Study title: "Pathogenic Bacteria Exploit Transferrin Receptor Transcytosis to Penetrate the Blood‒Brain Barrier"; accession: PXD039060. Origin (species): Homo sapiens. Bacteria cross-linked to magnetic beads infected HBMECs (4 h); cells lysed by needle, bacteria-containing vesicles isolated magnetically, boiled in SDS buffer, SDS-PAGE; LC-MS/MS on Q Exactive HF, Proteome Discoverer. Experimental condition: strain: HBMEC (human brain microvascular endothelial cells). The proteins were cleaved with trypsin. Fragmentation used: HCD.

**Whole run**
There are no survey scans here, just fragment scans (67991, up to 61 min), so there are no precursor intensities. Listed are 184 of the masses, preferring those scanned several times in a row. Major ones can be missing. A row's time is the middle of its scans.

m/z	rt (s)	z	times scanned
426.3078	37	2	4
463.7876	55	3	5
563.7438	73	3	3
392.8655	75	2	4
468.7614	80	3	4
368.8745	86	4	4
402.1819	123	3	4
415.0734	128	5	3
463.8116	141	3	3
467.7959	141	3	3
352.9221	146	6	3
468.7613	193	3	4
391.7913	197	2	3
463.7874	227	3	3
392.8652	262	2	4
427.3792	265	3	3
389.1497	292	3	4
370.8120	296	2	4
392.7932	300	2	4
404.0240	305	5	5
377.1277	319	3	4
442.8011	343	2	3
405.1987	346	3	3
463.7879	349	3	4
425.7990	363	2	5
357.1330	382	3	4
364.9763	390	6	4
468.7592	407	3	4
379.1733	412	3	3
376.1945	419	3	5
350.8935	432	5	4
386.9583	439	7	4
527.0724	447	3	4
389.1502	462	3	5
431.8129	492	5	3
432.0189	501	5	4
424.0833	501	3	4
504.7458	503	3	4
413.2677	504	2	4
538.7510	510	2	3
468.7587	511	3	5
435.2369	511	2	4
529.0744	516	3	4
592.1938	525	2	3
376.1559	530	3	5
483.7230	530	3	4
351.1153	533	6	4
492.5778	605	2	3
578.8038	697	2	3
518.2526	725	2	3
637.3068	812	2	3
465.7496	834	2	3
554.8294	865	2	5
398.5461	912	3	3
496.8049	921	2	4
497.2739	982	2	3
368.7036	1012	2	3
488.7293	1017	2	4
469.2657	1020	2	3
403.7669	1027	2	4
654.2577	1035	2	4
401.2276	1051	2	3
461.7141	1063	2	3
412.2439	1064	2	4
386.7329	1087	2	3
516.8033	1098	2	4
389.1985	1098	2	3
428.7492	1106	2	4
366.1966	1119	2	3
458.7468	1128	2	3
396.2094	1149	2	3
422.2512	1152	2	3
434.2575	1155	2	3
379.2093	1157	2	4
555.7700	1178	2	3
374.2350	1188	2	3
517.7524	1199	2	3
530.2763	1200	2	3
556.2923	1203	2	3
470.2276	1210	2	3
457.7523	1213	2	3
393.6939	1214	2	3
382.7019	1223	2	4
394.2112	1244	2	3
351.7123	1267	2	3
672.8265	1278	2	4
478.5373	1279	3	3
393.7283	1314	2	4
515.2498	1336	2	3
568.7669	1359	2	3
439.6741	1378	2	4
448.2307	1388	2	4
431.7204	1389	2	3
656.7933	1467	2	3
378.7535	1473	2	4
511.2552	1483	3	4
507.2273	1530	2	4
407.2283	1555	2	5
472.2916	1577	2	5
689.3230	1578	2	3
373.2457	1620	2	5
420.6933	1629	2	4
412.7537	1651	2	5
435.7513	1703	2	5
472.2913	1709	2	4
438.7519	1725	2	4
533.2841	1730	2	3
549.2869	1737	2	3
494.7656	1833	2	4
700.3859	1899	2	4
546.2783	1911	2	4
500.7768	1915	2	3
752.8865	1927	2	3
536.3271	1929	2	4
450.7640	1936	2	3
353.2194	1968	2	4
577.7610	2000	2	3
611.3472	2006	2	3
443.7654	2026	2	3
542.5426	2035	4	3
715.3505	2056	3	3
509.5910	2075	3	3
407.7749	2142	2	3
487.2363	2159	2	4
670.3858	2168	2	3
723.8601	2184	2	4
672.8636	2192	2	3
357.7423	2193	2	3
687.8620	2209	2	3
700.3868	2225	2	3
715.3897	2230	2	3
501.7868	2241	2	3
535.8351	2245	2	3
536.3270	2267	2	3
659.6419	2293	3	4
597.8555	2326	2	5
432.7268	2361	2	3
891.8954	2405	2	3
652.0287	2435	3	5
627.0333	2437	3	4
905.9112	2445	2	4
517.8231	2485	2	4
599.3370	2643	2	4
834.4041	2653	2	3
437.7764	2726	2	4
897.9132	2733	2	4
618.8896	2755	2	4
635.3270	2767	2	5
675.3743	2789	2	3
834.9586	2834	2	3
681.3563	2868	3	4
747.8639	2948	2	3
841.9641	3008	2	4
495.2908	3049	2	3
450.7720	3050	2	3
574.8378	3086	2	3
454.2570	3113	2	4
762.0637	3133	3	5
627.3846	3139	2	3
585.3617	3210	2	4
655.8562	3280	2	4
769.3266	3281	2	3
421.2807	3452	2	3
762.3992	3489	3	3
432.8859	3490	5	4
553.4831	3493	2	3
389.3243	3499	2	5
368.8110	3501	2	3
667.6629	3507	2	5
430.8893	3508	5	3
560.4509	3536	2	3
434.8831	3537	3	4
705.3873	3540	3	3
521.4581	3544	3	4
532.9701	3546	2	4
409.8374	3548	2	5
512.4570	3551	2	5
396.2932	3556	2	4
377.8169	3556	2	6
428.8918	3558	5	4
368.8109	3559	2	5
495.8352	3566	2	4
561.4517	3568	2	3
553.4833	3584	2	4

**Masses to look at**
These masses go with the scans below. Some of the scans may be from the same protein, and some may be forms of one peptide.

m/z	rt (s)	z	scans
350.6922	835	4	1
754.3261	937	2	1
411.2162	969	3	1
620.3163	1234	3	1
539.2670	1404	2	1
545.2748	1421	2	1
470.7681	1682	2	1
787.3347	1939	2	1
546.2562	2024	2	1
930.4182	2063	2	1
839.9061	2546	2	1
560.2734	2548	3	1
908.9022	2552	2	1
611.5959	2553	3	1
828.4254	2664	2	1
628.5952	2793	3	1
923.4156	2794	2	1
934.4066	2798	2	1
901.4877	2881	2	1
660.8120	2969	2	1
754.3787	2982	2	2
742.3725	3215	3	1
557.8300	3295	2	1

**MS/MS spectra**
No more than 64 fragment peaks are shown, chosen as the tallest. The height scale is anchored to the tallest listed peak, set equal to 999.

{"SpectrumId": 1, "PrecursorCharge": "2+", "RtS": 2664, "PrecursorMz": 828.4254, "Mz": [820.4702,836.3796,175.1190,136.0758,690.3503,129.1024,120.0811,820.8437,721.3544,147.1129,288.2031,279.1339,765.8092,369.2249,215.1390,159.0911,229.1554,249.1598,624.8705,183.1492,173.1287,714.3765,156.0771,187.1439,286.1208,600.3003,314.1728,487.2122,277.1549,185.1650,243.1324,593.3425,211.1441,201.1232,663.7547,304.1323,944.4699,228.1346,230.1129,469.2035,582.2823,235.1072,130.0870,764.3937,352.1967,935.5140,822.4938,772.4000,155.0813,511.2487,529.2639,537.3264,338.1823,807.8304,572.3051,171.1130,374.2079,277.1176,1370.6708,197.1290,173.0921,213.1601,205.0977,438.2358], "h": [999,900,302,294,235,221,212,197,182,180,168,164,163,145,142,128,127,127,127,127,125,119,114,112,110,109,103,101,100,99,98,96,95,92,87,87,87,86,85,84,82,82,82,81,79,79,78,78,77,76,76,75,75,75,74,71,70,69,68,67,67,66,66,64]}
Candidate: IYPLPDDPSVPAPPR plus a sodium ion in place of a proton (+21.982 Da), site not determined
Conf.: 0.40
Could also be: anything else, probability 0.60
From: Myoferlin (MYOF, Q9NZM1), if the peptide is right
Assignments: 175.1190 is y1, 369.2249 is y3, 820.4702 is y8, 690.3503 is y13²⁺, 277.1549 is b2, 374.2079 is b3, 721.3544 is b6, 836.3796 is b7, 352.1967 is y3-NH3, 249.1598 is a2, 136.0758 is Y immonium

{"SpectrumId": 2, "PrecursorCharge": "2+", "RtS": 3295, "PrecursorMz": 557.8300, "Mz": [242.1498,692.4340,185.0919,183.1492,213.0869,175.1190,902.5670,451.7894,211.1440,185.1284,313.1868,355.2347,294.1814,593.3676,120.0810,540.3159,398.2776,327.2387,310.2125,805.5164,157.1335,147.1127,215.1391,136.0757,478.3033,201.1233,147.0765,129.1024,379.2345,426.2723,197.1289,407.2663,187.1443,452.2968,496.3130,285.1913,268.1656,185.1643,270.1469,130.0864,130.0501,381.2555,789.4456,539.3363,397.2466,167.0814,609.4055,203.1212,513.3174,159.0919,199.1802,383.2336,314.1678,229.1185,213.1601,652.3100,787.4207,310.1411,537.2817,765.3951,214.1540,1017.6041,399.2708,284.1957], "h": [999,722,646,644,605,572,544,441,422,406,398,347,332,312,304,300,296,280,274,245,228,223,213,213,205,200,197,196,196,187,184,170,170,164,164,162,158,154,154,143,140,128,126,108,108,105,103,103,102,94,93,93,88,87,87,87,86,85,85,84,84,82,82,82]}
Candidate: PDPIVSVIFK
Conf.: 0.99
From: Myoferlin (MYOF, Q9NZM1)
Assignments: 147.1127 is y1, 294.1814 is y2, 407.2663 is y3, 593.3676 is y5, 692.4340 is y6, 805.5164 is y7, 902.5670 is y8, 451.7894 is y8²⁺, 1017.6041 is y9, 213.0869 is b2, 310.1411 is b3, 129.1024 is y1-H2O, 130.0864 is y1-NH3, 185.0919 is a2, 310.2125 is internal-PIV, 397.2466 is internal-PIVS, 496.3130 is internal-PIVSV, 120.0810 is F immonium

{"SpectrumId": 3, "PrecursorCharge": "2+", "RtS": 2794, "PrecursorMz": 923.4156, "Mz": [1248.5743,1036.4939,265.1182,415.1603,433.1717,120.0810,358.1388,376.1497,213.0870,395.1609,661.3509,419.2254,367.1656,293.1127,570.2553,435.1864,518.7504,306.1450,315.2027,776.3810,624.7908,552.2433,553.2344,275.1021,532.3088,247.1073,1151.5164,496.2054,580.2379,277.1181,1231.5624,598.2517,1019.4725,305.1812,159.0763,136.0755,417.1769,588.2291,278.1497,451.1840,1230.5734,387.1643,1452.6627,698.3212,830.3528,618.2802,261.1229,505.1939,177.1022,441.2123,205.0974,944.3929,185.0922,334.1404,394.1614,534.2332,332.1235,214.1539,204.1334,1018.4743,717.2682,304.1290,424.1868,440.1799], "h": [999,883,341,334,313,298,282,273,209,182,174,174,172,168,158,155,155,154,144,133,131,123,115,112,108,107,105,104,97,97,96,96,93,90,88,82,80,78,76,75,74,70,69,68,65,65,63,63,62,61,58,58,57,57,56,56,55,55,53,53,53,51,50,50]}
Candidate: EYTGFPDPYDELNTGK
Conf.: 0.99
From: Myoferlin (MYOF, Q9NZM1)
Assignments: 204.1334 is y2, 305.1812 is y3, 419.2254 is y4, 532.3088 is y5, 661.3509 is y6, 776.3810 is y7, 1036.4939 is y9, 518.7504 is y9²⁺, 1151.5164 is y10, 1248.5743 is y11, 624.7908 is y11²⁺, 698.3212 is y12²⁺, 1452.6627 is y13, 293.1127 is b2, 394.1614 is b3, 451.1840 is b4, 598.2517 is b5, 1018.4743 is y9-H2O, 1019.4725 is y9-NH3, 1230.5734 is y11-H2O, 275.1021 is b2-H2O, 376.1497 is b3-H2O, 433.1717 is b4-H2O, 580.2379 is b5-H2O, 265.1182 is a2, 570.2553 is a5, 159.0763 is internal-TG, 177.1022 is internal-GF-CO, 185.0922 is internal-PD-CO, 205.0974 is internal-GF, 213.0870 is internal-PD, 261.1229 is internal-PY, 306.1450 is internal-TGF, 417.1769 is internal-GFPD, 505.1939 is internal-PYDE, 588.2291 is internal-PDPYD, 618.2802 is internal-PYDEL, 717.2682 is internal-PDPYDE, 120.0810 is F immonium, 136.0755 is Y immonium

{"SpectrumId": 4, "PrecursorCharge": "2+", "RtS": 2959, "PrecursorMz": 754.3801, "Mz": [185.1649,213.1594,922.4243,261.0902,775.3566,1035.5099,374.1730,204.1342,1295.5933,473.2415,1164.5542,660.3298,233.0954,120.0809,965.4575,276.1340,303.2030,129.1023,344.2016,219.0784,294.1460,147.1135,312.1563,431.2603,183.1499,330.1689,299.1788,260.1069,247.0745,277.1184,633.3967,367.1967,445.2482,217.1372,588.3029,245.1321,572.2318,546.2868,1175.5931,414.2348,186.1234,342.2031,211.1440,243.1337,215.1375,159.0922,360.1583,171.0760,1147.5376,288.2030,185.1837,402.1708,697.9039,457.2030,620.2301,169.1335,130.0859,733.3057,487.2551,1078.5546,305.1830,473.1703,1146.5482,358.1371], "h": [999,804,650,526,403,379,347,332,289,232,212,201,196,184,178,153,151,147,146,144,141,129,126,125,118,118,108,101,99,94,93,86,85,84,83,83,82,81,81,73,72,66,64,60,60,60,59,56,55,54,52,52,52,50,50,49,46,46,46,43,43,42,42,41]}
Candidate: VIMELFDNDQVGK
Conf.: 0.99
From: Myoferlin (MYOF, Q9NZM1)
Assignments: 147.1135 is y1, 204.1342 is y2, 303.2030 is y3, 431.2603 is y4, 546.2868 is y5, 660.3298 is y6, 775.3566 is y7, 922.4243 is y8, 1035.5099 is y9, 1164.5542 is y10, 1295.5933 is y11, 213.1594 is b2, 344.2016 is b3, 473.2415 is b4, 129.1023 is y1-H2O, 130.0859 is y1-NH3, 186.1234 is y2-H2O, 414.2348 is y4-NH3, 1146.5482 is y10-H2O, 185.1649 is a2, 445.2482 is a4, 215.1375 is internal-EL-CO, 217.1372 is internal-IM-CO, 233.0954 is internal-ME-CO, 243.1337 is internal-EL, 245.1321 is internal-IM, 261.0902 is internal-ME, 358.1371 is internal-NDQ, 374.1730 is internal-IME, 457.2030 is internal-NDQV, 487.2551 is internal-IMEL, 120.0809 is F immonium

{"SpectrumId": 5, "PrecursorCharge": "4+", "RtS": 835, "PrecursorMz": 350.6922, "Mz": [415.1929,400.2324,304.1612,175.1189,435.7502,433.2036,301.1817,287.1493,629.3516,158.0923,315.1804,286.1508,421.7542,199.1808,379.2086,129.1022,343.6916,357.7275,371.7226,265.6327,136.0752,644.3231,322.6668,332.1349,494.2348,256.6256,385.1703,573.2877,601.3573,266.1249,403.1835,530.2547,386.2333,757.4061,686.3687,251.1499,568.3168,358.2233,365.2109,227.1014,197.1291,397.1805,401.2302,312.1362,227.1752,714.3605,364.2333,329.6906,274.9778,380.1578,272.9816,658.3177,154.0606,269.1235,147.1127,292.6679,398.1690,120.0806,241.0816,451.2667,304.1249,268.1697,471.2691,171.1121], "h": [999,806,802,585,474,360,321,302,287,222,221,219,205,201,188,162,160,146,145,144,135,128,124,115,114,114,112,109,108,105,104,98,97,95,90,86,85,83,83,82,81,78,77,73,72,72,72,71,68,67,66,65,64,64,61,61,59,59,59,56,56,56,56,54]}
Candidate: ILHQHLGAPEER
Conf.: 0.99
From: Myoferlin (MYOF, Q9NZM1)
Assignments: 175.1189 is y1, 304.1612 is y2, 433.2036 is y3, 530.2547 is y4, 265.6327 is y4²⁺, 658.3177 is y6, 227.1752 is b2, 364.2333 is b3, 629.3516 is b5, 315.1804 is b5²⁺, 371.7226 is b6²⁺, 400.2324 is b7²⁺, 435.7502 is b8²⁺, 158.0923 is y1-NH3, 286.1508 is y2-H2O, 415.1929 is y3-H2O, 256.6256 is y4-H2O²⁺, 199.1808 is a2, 601.3573 is a5, 171.1121 is internal-LG, 227.1014 is internal-PE, 251.1499 is internal-LH, 266.1249 is internal-HQ, 379.2086 is internal-LHQ, 403.1835 is internal-HQH

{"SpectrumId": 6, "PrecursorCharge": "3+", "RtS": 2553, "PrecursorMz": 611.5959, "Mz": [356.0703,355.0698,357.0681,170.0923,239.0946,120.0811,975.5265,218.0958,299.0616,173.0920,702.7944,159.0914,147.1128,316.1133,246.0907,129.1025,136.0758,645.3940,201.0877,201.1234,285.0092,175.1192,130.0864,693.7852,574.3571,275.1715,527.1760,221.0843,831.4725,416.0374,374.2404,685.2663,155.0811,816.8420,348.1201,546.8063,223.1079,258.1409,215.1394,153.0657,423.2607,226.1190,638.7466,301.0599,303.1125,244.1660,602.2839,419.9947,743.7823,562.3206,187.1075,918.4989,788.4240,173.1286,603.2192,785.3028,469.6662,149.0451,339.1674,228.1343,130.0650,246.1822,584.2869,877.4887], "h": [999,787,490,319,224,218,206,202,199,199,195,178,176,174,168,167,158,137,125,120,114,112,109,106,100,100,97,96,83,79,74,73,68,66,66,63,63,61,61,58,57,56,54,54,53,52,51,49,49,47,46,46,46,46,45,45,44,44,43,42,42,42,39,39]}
Candidate: AEDIPQMDDAFSQTVK, carrying a calcium ion in place of two protons (+37.947 Da) at an undetermined site
Conf.: 0.40
Could also be: anything else, probability 0.60
From: Myoferlin (MYOF, Q9NZM1), if the peptide is right
Assignments: 147.1128 is y1, 246.1822 is y2, 562.3206 is y5, 702.7944 is y12²⁺, 816.8420 is y14²⁺, 201.0877 is b2, 316.1133 is b3, 129.1025 is y1-H2O, 130.0864 is y1-NH3, 693.7852 is y12-H2O²⁺, 173.0920 is a2, 120.0811 is F immonium

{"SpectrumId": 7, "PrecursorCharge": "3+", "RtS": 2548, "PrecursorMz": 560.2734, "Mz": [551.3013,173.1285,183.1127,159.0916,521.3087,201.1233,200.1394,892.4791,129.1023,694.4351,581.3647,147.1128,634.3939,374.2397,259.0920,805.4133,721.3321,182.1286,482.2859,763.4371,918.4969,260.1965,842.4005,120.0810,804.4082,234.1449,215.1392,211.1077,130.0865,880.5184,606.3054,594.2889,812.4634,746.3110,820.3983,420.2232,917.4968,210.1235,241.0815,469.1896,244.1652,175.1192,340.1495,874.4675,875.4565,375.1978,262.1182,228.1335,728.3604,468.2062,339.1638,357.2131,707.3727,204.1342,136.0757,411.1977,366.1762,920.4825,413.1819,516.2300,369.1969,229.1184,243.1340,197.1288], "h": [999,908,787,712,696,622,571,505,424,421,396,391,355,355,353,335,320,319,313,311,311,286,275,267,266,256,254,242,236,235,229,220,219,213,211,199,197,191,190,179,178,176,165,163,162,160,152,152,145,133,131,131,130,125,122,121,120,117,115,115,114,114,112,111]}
Candidate: TEKEEEIVDWWSK
Conf.: 0.98
From: Myoferlin (MYOF, Q9NZM1)
Assignments: 147.1128 is y1, 234.1449 is y2, 420.2232 is y3, 606.3054 is y4, 721.3321 is y5, 820.3983 is y6, 746.3110 is b6, 129.1023 is y1-H2O, 130.0865 is y1-NH3, 159.0916 is W immonium

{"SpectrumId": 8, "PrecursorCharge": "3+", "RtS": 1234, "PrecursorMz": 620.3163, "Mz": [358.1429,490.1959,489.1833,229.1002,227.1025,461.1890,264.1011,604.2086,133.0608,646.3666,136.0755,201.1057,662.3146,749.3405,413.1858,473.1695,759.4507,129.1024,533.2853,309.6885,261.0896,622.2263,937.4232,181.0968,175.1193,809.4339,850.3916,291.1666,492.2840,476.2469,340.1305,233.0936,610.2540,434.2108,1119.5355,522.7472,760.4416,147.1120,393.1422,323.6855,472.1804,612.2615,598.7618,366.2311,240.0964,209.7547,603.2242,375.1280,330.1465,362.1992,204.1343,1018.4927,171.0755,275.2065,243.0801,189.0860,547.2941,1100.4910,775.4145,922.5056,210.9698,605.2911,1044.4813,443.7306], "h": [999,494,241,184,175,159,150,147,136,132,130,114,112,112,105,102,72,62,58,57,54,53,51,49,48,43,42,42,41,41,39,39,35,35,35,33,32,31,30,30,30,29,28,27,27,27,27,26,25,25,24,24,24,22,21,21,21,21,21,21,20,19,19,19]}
Candidate: IPAHQVLYSTSGENASGK
Conf.: 0.99
From: Myoferlin (MYOF, Q9NZM1)
Assignments: 147.1120 is y1, 204.1343 is y2, 291.1666 is y3, 362.1992 is y4, 476.2469 is y5, 605.2911 is y6, 662.3146 is y7, 749.3405 is y8, 850.3916 is y9, 937.4232 is y10, 1100.4910 is y11, 547.2941 is b5, 646.3666 is b6, 323.6855 is b6²⁺, 759.4507 is b7, 922.5056 is b8, 129.1024 is y1-H2O, 136.0755 is Y immonium

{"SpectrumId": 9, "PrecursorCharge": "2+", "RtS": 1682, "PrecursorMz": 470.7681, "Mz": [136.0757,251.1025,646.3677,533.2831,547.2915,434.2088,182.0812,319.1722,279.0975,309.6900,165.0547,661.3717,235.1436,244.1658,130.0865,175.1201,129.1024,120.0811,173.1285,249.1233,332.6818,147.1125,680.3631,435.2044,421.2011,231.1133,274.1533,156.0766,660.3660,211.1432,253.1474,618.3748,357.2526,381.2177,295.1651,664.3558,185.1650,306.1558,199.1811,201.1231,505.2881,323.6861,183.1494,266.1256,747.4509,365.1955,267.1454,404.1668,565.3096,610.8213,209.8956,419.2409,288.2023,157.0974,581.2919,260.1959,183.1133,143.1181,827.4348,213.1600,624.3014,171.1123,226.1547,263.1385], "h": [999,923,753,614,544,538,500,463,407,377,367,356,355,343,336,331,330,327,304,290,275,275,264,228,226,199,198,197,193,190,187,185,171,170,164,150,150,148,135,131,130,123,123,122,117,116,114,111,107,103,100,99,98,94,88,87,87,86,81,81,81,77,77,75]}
Relative to scan 8, this peptide measures about 918.41 Da lighter. Shared peaks include scan 8's b5, b6 and b6²⁺. Shifted by that mass: that scan's y11 to 182.0812 (y1 here).
Candidate: IPAHQVLY
Conf.: 0.98
From: Myoferlin (MYOF, Q9NZM1)
Assignments: 182.0812 is y1, 295.1651 is y2, 827.4348 is y7, 211.1432 is b2, 419.2409 is b4, 547.2915 is b5, 274.1533 is b5²⁺, 646.3677 is b6, 323.6861 is b6²⁺, 183.1494 is a2, 618.3748 is a6, 306.1558 is internal-PAH, 365.1955 is internal-HQV, 533.2831 is internal-PAHQV, 136.0757 is Y immonium

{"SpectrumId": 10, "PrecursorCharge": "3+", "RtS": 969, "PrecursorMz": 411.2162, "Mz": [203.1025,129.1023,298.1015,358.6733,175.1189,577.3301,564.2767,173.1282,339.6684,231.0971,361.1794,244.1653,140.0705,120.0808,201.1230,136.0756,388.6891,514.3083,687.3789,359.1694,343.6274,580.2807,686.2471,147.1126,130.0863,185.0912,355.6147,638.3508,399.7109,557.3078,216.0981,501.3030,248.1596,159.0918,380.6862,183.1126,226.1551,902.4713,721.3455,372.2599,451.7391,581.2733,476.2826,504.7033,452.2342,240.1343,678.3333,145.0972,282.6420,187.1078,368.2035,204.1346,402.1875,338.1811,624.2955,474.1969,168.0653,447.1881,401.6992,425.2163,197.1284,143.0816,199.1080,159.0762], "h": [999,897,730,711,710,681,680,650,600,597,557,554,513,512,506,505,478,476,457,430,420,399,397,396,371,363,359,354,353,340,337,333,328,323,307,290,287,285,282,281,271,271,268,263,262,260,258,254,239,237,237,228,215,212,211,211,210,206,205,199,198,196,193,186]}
Candidate: TEVSQWEKPK
Conf.: 0.99
From: WW domain-containing adapter protein with coiled-coil (WAC, Q9BTA9)
Assignments: 147.1126 is y1, 244.1653 is y2, 372.2599 is y3, 501.3030 is y4, 687.3789 is y5, 902.4713 is y7, 451.7391 is y7²⁺, 231.0971 is b2, 129.1023 is y1-H2O, 130.0863 is y1-NH3, 226.1551 is y2-H2O, 399.7109 is y6-NH3²⁺, 203.1025 is a2, 159.0918 is W immonium

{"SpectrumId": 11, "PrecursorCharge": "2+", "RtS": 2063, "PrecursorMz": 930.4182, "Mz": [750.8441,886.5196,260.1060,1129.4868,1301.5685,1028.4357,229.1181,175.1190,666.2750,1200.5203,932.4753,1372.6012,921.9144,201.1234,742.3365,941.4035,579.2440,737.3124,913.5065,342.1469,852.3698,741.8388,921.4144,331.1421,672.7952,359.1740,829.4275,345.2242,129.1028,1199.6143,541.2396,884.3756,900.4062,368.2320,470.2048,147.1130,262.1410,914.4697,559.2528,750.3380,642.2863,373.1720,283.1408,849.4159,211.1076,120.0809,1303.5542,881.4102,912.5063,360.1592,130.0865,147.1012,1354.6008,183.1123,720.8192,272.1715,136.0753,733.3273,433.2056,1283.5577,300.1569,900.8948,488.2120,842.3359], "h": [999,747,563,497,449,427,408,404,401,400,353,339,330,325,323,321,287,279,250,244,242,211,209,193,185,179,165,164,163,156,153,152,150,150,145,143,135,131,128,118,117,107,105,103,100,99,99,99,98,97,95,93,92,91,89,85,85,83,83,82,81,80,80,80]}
Candidate: EVMQATATSGFASGMEDK
Conf.: 0.99
From: WW domain-containing adapter protein with coiled-coil (WAC, Q9BTA9)
Assignments: 147.1130 is y1, 262.1410 is y2, 579.2440 is y5, 666.2750 is y6, 737.3124 is y7, 884.3756 is y8, 941.4035 is y9, 1028.4357 is y10, 1129.4868 is y11, 1200.5203 is y12, 1301.5685 is y13, 1372.6012 is y14, 229.1181 is b2, 360.1592 is b3, 488.2120 is b4, 559.2528 is b5, 129.1028 is y1-H2O, 130.0865 is y1-NH3, 373.1720 is y3-H2O, 1283.5577 is y13-H2O, 1354.6008 is y14-H2O, 211.1076 is b2-H2O, 342.1469 is b3-H2O, 470.2048 is b4-H2O, 541.2396 is b5-H2O, 642.2863 is b6-H2O, 201.1234 is a2, 921.4144 is prec-H2O²⁺, 260.1060 is internal-MQ, 331.1421 is internal-MQA, 359.1740 is internal-VMQ, 120.0809 is F immonium, 921.9144 is prec-H2O²⁺+i

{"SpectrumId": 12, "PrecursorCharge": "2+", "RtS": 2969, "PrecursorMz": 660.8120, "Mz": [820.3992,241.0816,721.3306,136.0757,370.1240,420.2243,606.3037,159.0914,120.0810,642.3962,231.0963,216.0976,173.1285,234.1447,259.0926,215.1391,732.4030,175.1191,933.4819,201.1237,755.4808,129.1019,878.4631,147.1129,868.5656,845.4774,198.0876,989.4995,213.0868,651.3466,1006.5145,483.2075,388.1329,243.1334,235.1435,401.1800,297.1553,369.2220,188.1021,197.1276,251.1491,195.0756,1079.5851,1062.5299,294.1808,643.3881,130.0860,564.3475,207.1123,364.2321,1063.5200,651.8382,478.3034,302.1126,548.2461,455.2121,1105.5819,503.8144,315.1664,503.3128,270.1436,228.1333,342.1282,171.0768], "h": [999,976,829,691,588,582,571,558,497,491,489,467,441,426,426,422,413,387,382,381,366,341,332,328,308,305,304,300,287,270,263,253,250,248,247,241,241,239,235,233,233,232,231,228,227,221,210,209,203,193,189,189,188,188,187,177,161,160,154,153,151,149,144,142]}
Compared with scan 7, this peptide measures about 358.19 Da lighter. The peaks in common include that scan's y1, y2, y3, y4, y5 and y6.
Candidate: EEEIVDWWSK
Conf.: 0.99
From: Myoferlin (MYOF, Q9NZM1)
Assignments: 147.1129 is y1, 234.1447 is y2, 420.2243 is y3, 606.3037 is y4, 721.3306 is y5, 820.3992 is y6, 933.4819 is y7, 1062.5299 is y8, 259.0926 is b2, 388.1329 is b3, 129.1019 is y1-H2O, 130.0860 is y1-NH3, 241.0816 is b2-H2O, 370.1240 is b3-H2O, 483.2075 is b4-H2O, 231.0963 is a2, 401.1800 is internal-VDW, 159.0914 is W immonium

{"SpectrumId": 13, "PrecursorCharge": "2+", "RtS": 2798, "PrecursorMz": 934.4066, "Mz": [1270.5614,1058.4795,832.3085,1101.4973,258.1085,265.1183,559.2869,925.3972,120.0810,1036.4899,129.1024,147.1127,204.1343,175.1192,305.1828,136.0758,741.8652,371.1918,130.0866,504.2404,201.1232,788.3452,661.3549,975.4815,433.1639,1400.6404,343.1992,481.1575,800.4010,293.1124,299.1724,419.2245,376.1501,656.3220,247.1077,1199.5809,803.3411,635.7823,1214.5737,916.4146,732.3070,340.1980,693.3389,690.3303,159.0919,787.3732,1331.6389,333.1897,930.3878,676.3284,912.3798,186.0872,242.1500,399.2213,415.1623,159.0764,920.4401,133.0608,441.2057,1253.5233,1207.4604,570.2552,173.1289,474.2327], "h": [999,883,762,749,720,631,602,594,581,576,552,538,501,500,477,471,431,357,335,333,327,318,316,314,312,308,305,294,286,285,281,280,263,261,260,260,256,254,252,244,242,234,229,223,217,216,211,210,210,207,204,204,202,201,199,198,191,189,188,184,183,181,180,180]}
Relative to scan 3, the neutral mass is about 21.98 Da heavier. Recurring here: that scan's b2, y2, y3, y4, y6 and y9. Moved by the same mass, divided by the ion's charge: that scan's y11 to 1270.5614, y11²⁺ to 635.7823.
Candidate: EYTGFPDPYDELNTGK with a sodium ion in place of a proton (+21.982 Da) (unlocalised)
Conf.: 0.90
From: Myoferlin (MYOF, Q9NZM1)
Assignments: 147.1127 is y1, 204.1343 is y2, 305.1828 is y3, 419.2245 is y4, 661.3549 is y6, 1036.4899 is y9, 1270.5614 is y11, 635.7823 is y11²⁺, 788.3452 is y14²⁺, 293.1124 is b2, 832.3085 is b7, 1207.4604 is b10, 129.1024 is y1-H2O, 130.0866 is y1-NH3, 1253.5233 is y11-NH3, 376.1501 is b3-H2O, 433.1639 is b4-H2O, 265.1183 is a2, 925.3972 is prec-H2O²⁺, 120.0810 is F immonium, 136.0758 is Y immonium

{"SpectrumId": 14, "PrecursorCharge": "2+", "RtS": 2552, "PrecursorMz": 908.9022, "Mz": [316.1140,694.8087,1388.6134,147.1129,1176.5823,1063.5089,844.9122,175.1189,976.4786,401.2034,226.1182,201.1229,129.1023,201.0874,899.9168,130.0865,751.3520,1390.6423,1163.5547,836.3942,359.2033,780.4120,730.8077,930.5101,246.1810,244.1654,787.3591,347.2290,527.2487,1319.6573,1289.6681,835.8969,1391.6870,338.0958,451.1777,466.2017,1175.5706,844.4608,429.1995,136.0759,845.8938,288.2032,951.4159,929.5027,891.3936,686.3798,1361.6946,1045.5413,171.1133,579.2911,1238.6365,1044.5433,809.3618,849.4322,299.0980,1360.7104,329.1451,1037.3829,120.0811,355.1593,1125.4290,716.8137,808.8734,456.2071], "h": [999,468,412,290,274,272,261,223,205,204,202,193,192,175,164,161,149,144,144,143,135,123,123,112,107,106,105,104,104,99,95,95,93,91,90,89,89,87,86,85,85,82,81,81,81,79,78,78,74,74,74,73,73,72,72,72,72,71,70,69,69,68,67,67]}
Candidate: AEDIPQMDDAFSQTVK plus a sodium ion in place of a proton (+21.982 Da), site not determined
Conf.: 0.40
Could also be: anything else, probability 0.60
From: Myoferlin (MYOF, Q9NZM1), if the peptide is right
Assignments: 147.1129 is y1, 246.1810 is y2, 347.2290 is y3, 1388.6134 is y12, 694.8087 is y12²⁺, 751.3520 is y13²⁺, 808.8734 is y14²⁺, 201.0874 is b2, 316.1140 is b3, 429.1995 is b4, 1037.3829 is b9, 129.1023 is y1-H2O, 130.0865 is y1-NH3, 401.2034 is a4, 120.0811 is F immonium

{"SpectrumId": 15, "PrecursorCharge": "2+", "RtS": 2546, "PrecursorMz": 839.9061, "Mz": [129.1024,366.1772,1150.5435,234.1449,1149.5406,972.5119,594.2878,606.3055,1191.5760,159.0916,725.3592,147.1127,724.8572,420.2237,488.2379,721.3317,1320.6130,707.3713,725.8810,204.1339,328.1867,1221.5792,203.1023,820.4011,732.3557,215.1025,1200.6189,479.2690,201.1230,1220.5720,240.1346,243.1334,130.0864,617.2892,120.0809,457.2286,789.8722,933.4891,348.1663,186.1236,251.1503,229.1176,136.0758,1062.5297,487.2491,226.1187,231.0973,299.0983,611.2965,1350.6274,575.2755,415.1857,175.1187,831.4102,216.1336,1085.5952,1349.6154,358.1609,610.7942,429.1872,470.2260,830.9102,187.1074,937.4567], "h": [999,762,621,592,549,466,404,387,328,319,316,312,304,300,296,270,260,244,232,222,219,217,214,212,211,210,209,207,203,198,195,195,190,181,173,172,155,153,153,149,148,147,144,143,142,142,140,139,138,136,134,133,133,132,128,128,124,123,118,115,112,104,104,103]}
The same neutral mass as scan 7, in a different charge state and at about the same time. The peaks in common include that scan's y1, y2, y3, y4, y5 and y6.
Candidate: TEKEEEIVDWWSK
Conf.: 0.99
From: Myoferlin (MYOF, Q9NZM1)
Assignments: 147.1127 is y1, 234.1449 is y2, 420.2237 is y3, 606.3055 is y4, 721.3317 is y5, 820.4011 is y6, 933.4891 is y7, 1062.5297 is y8, 1191.5760 is y9, 1320.6130 is y10, 724.8572 is y11²⁺, 231.0973 is b2, 488.2379 is b4, 617.2892 is b5, 129.1024 is y1-H2O, 130.0864 is y1-NH3, 216.1336 is y2-H2O, 470.2260 is b4-H2O, 203.1023 is a2, 830.9102 is prec-H2O²⁺, 328.1867 is internal-IVD, 457.2286 is internal-EIVD, 159.0916 is W immonium, 725.3592 is y11²⁺+i, 831.4102 is prec-H2O²⁺+i

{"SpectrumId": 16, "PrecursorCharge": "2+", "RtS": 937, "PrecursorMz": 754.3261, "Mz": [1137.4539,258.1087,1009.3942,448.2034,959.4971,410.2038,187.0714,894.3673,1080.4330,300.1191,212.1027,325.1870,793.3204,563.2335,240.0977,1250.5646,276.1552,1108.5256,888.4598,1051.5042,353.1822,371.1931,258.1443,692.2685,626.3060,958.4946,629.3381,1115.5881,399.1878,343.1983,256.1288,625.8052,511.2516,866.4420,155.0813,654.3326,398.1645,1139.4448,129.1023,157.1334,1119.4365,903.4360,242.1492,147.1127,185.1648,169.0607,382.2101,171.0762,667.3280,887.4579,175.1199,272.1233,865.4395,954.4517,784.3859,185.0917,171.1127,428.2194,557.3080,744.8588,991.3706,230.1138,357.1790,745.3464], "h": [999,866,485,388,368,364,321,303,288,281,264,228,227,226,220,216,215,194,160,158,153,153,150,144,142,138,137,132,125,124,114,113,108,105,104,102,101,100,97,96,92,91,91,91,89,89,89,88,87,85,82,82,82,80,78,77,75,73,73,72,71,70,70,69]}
Candidate: EGALGADTTEDGDEK
Conf.: 0.99
From: Myoferlin (MYOF, Q9NZM1)
Assignments: 147.1127 is y1, 276.1552 is y2, 448.2034 is y4, 563.2335 is y5, 692.2685 is y6, 793.3204 is y7, 894.3673 is y8, 1009.3942 is y9, 1080.4330 is y10, 1137.4539 is y11, 187.0714 is b2, 258.1087 is b3, 371.1931 is b4, 129.1023 is y1-H2O, 258.1443 is y2-H2O, 1119.4365 is y11-H2O, 169.0607 is b2-H2O, 240.0977 is b3-H2O, 353.1822 is b4-H2O, 410.2038 is b5-H2O, 230.1138 is a3, 343.1983 is a4, 171.1127 is internal-LG, 242.1492 is internal-GAL, 357.1790 is internal-LGAD

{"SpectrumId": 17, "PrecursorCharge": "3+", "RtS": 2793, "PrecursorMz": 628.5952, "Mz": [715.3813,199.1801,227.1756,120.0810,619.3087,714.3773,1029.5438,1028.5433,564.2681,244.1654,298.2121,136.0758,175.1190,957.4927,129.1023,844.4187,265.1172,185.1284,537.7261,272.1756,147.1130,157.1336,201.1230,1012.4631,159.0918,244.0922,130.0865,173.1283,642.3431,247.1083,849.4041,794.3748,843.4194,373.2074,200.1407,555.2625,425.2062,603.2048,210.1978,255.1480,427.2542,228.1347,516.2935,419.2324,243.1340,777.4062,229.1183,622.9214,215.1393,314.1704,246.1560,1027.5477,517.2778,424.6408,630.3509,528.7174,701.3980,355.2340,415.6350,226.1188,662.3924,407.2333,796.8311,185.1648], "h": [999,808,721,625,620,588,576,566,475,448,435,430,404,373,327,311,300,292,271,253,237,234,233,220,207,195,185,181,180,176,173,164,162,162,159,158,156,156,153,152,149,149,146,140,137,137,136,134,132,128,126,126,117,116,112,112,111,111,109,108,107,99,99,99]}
Candidate: EYTGFPDPYDELNTGK + a calcium ion in place of two protons (+37.947 Da) (site open)
Conf.: 0.40
Could also be: anything else, probability 0.60
From: Myoferlin (MYOF, Q9NZM1), if the peptide is right
Assignments: 147.1130 is y1, 419.2324 is y4, 537.7261 is y9²⁺, 129.1023 is y1-H2O, 130.0865 is y1-NH3, 528.7174 is y9-H2O²⁺, 265.1172 is a2, 622.9214 is prec-NH3³⁺, 120.0810 is F immonium, 136.0758 is Y immonium

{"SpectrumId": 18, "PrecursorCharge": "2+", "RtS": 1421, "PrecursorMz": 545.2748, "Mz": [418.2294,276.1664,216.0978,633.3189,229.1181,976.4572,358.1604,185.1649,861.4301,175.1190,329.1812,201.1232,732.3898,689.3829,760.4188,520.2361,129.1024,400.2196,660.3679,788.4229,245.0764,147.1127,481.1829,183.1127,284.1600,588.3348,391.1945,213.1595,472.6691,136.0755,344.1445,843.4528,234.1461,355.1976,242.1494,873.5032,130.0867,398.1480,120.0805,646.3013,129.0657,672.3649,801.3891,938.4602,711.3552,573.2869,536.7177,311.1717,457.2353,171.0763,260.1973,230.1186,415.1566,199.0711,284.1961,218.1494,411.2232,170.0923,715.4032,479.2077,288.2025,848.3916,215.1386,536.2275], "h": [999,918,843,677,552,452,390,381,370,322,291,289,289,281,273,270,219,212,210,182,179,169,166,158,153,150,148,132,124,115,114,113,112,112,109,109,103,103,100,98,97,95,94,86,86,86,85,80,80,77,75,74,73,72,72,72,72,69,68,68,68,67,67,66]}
Candidate: IDEVIEDTR
Conf.: 0.99
From: Myoferlin (MYOF, Q9NZM1)
Assignments: 175.1190 is y1, 276.1664 is y2, 391.1945 is y3, 520.2361 is y4, 633.3189 is y5, 732.3898 is y6, 861.4301 is y7, 976.4572 is y8, 229.1181 is b2, 358.1604 is b3, 201.1232 is a2, 344.1445 is internal-DEV

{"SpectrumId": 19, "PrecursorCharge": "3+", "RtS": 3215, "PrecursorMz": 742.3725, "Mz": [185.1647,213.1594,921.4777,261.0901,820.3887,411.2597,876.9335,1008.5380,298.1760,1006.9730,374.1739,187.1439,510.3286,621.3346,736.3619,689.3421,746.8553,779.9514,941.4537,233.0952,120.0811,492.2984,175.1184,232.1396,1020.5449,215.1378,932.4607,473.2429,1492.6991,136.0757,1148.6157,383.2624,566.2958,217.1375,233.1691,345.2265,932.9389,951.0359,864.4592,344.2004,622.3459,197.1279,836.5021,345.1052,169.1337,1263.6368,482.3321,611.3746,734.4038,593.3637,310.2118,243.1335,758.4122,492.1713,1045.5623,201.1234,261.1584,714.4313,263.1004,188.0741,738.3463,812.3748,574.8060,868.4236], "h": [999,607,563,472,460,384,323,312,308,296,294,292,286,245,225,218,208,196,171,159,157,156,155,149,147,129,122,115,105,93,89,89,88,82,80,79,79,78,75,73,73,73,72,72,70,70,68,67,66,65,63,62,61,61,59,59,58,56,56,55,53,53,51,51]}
Relative to scan 4, this peptide measures about 717.35 Da heavier. Recurring here: that scan's b2, b3 and b4. Shifted by that mass: scan 4's y1 to 864.4592 (y7 here), y2 to 921.4777 (y8 here), y3 to 1020.5449 (y9 here), y4 to 1148.6157 (y10 here), y5 to 1263.6368 (y11 here).
Candidate: VIMELFDNDQVGKDEFLGR
Conf.: 0.99
From: Myoferlin (MYOF, Q9NZM1)
Assignments: 175.1184 is y1, 232.1396 is y2, 345.2265 is y3, 492.2984 is y4, 621.3346 is y5, 736.3619 is y6, 864.4592 is y7, 921.4777 is y8, 1020.5449 is y9, 1148.6157 is y10, 574.8060 is y10²⁺, 1263.6368 is y11, 689.3421 is y12²⁺, 1492.6991 is y13, 746.8553 is y13²⁺, 820.3887 is y14²⁺, 876.9335 is y15²⁺, 941.4537 is y16²⁺, 1006.9730 is y17²⁺, 213.1594 is b2, 344.2004 is b3, 473.2429 is b4, 566.2958 is y10-NH3²⁺, 738.3463 is y13-NH3²⁺, 868.4236 is y15-NH3²⁺, 932.9389 is y16-NH3²⁺, 185.1647 is a2, 215.1378 is internal-EL-CO, 233.0952 is internal-ME-CO, 243.1335 is internal-EL, 261.0901 is internal-ME, 261.1584 is internal-LF, 263.1004 is internal-FD, 345.1052 is internal-DND, 374.1739 is internal-IME, 492.1713 is internal-FDND, 120.0811 is F immonium

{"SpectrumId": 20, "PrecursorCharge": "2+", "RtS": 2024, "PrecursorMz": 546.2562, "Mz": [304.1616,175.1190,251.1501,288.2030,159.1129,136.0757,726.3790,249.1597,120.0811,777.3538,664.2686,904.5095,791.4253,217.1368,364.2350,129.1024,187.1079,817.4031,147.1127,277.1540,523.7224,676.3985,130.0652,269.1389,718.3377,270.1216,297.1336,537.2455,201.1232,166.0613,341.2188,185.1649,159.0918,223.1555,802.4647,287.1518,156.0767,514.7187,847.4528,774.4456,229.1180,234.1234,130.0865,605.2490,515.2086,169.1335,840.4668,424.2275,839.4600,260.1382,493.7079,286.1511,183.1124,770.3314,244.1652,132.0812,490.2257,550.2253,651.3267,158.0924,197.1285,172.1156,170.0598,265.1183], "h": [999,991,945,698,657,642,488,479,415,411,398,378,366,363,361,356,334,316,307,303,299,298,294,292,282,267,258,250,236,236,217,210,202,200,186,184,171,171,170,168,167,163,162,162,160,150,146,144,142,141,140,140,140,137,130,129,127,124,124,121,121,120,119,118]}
Candidate: QWLNMDER
Conf.: 0.90
From: Activating signal cointegrator 1 complex subunit 3 (ASCC3, Q8N3C0)
Assignments: 175.1190 is y1, 304.1616 is y2, 550.2253 is y4, 664.2686 is y5, 777.3538 is y6, 158.0924 is y1-NH3, 286.1511 is y2-H2O, 297.1336 is b2-H2O, 770.3314 is b6-H2O, 287.1518 is a2, 537.2455 is prec-H2O²⁺, 159.0918 is W immonium

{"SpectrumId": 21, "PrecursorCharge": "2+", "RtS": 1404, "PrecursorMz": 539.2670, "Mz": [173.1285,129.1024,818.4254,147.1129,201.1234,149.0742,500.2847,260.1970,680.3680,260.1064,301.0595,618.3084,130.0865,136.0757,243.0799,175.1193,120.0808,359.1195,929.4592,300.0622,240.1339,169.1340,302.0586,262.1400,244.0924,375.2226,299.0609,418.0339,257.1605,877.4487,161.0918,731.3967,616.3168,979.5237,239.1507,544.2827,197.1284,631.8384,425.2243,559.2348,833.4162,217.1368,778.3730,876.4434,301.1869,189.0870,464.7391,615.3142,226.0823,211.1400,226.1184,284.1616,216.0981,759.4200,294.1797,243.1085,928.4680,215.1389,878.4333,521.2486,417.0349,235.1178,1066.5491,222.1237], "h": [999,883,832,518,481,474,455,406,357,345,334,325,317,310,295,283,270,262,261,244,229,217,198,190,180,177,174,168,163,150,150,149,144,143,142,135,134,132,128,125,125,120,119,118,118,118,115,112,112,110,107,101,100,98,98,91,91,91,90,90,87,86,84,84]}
Candidate: MQSINEDLK
Conf.: 0.99
From: Activating signal cointegrator 1 complex subunit 3 (ASCC3, Q8N3C0)
Assignments: 147.1129 is y1, 260.1970 is y2, 375.2226 is y3, 618.3084 is y5, 731.3967 is y6, 818.4254 is y7, 260.1064 is b2, 129.1024 is y1-H2O, 130.0865 is y1-NH3, 928.4680 is y8-H2O, 929.4592 is y8-NH3, 464.7391 is y8-H2O²⁺, 243.0799 is b2-NH3, 359.1195 is internal-NED

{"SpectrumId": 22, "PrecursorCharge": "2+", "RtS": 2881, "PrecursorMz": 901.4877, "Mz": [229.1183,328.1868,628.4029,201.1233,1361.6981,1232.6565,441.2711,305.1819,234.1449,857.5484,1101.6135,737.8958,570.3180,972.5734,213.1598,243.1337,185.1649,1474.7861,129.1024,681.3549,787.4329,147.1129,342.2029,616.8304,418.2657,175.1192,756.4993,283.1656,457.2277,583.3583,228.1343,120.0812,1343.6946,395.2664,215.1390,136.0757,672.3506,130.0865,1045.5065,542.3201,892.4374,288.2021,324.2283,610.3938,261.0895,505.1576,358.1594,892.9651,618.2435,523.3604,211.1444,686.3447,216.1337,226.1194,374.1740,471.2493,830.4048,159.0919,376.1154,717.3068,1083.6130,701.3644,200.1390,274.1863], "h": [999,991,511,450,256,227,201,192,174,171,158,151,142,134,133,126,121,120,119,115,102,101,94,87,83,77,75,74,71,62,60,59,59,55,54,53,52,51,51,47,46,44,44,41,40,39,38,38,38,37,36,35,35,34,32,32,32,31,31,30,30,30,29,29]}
Candidate: DIVIEMEDTKPLLASK
Conf.: 0.99
From: Myoferlin (MYOF, Q9NZM1)
Assignments: 147.1129 is y1, 234.1449 is y2, 305.1819 is y3, 418.2657 is y4, 628.4029 is y6, 756.4993 is y7, 857.5484 is y8, 972.5734 is y9, 1101.6135 is y10, 1232.6565 is y11, 616.8304 is y11²⁺, 1361.6981 is y12, 681.3549 is y12²⁺, 1474.7861 is y13, 737.8958 is y13²⁺, 787.4329 is y14²⁺, 229.1183 is b2, 328.1868 is b3, 441.2711 is b4, 570.3180 is b5, 830.4048 is b7, 129.1024 is y1-H2O, 130.0865 is y1-NH3, 216.1337 is y2-H2O, 610.3938 is y6-H2O, 1083.6130 is y10-H2O, 1343.6946 is y12-H2O, 672.3506 is y12-H2O²⁺, 201.1233 is a2, 542.3201 is a5, 892.9651 is prec-NH3²⁺, 185.1649 is internal-IV-CO, 211.1444 is internal-PL, 213.1598 is internal-IV, 215.1390 is internal-IE-CO, 243.1337 is internal-IE, 261.0895 is internal-EM, 324.2283 is internal-PLL, 342.2029 is internal-VIE, 374.1740 is internal-IEM, 376.1154 is internal-MED, 395.2664 is internal-PLLA, 505.1576 is internal-EMED

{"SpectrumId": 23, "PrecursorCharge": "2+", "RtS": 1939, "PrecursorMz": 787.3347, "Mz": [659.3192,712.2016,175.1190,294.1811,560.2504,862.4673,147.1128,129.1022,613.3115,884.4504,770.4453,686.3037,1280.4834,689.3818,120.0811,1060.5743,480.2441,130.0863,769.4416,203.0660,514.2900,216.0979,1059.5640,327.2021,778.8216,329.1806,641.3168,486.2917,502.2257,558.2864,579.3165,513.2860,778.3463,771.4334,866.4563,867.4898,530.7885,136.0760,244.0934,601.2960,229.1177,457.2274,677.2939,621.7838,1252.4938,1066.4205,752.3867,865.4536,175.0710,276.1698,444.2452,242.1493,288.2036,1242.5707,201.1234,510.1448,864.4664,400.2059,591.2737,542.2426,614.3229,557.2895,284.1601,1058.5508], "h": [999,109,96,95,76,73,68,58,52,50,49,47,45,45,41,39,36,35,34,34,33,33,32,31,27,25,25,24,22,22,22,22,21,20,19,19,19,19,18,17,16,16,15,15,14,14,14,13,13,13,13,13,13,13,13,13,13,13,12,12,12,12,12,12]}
Candidate: SDENEDPSVVGEFK and a sodium ion in place of a proton (+21.982 Da), position not fixed by the fragments
Conf.: 0.90
From: Myoferlin (MYOF, Q9NZM1)
Assignments: 147.1128 is y1, 294.1811 is y2, 480.2441 is y4, 579.3165 is y5, 862.4673 is y8, 1242.5707 is y11, 621.7838 is y11²⁺, 686.3037 is y12²⁺, 203.0660 is b2, 712.2016 is b6, 1280.4834 is b12, 129.1022 is y1-H2O, 130.0863 is y1-NH3, 276.1698 is y2-H2O, 677.2939 is y12-H2O²⁺, 175.0710 is a2, 1252.4938 is a12, 778.8216 is prec-NH3²⁺, 284.1601 is internal-PSV, 510.1448 is internal-ENED[Cation:Na], 120.0811 is F immonium

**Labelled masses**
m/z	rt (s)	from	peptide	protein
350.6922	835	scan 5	ILHQHLGAPEER	MYOF
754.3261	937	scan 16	EGALGADTTEDGDEK	MYOF
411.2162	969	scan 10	TEVSQWEKPK	WAC
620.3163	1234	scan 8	IPAHQVLYSTSGENASGK	MYOF
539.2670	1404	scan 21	MQSINEDLK	ASCC3
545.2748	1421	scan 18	IDEVIEDTR	MYOF
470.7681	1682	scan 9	IPAHQVLY	MYOF
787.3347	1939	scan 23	SDENEDPSVVGEFK, carrying a sodium ion in place of a proton (+21.982 Da) at an undetermined site	MYOF
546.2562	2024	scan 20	QWLNMDER	ASCC3
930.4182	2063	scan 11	EVMQATATSGFASGMEDK	WAC
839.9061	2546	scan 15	TEKEEEIVDWWSK	MYOF
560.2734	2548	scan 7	TEKEEEIVDWWSK	MYOF
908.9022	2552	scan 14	AEDIPQMDDAFSQTVK plus a sodium ion in place of a proton (+21.982 Da), site not determined (only a guess)	MYOF, if the peptide is right
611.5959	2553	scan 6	AEDIPQMDDAFSQTVK plus a calcium ion in place of two protons (+37.947 Da), site not determined (only a guess)	MYOF, if the peptide is right
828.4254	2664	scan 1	IYPLPDDPSVPAPPR, carrying a sodium ion in place of a proton (+21.982 Da) at an undetermined site (only a guess)	MYOF, if the peptide is right
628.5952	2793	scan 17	EYTGFPDPYDELNTGK, carrying a calcium ion in place of two protons (+37.947 Da) at an undetermined site (only a guess)	MYOF, if the peptide is right
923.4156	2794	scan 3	EYTGFPDPYDELNTGK	MYOF
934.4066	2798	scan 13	EYTGFPDPYDELNTGK with a sodium ion in place of a proton (+21.982 Da) (unlocalised)	MYOF
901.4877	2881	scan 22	DIVIEMEDTKPLLASK	MYOF
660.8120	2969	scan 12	EEEIVDWWSK	MYOF
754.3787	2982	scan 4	VIMELFDNDQVGK	MYOF
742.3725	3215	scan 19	VIMELFDNDQVGKDEFLGR	MYOF
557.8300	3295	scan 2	PDPIVSVIFK	MYOF

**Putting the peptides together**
- Scans 2, 3, 4, 5, 7, 8, 9, 12, 13, 15, 16, 18, 19, 22 and 23: 13 peptides of Myoferlin (MYOF, Q9NZM1). These scans cover residues 20-29, 512-527, 695-703, 791-808, 1095-1109, 1211-1229, 1427-1442, 1444-1456, 1508-1521 and 1715-1726 of its 2061 residues. Scans 1, 6, 14 and 17 may belong here too.
- Scans 10 and 11: 2 peptides of WW domain-containing adapter protein with coiled-coil (WAC, Q9BTA9). These scans cover residues 152-161 and 190-207 of its 647 residues.
- Scans 20 and 21: 2 peptides of Activating signal cointegrator 1 complex subunit 3 (ASCC3, Q8N3C0). These scans cover residues 63-71 and 1587-1594 of its 2202 residues.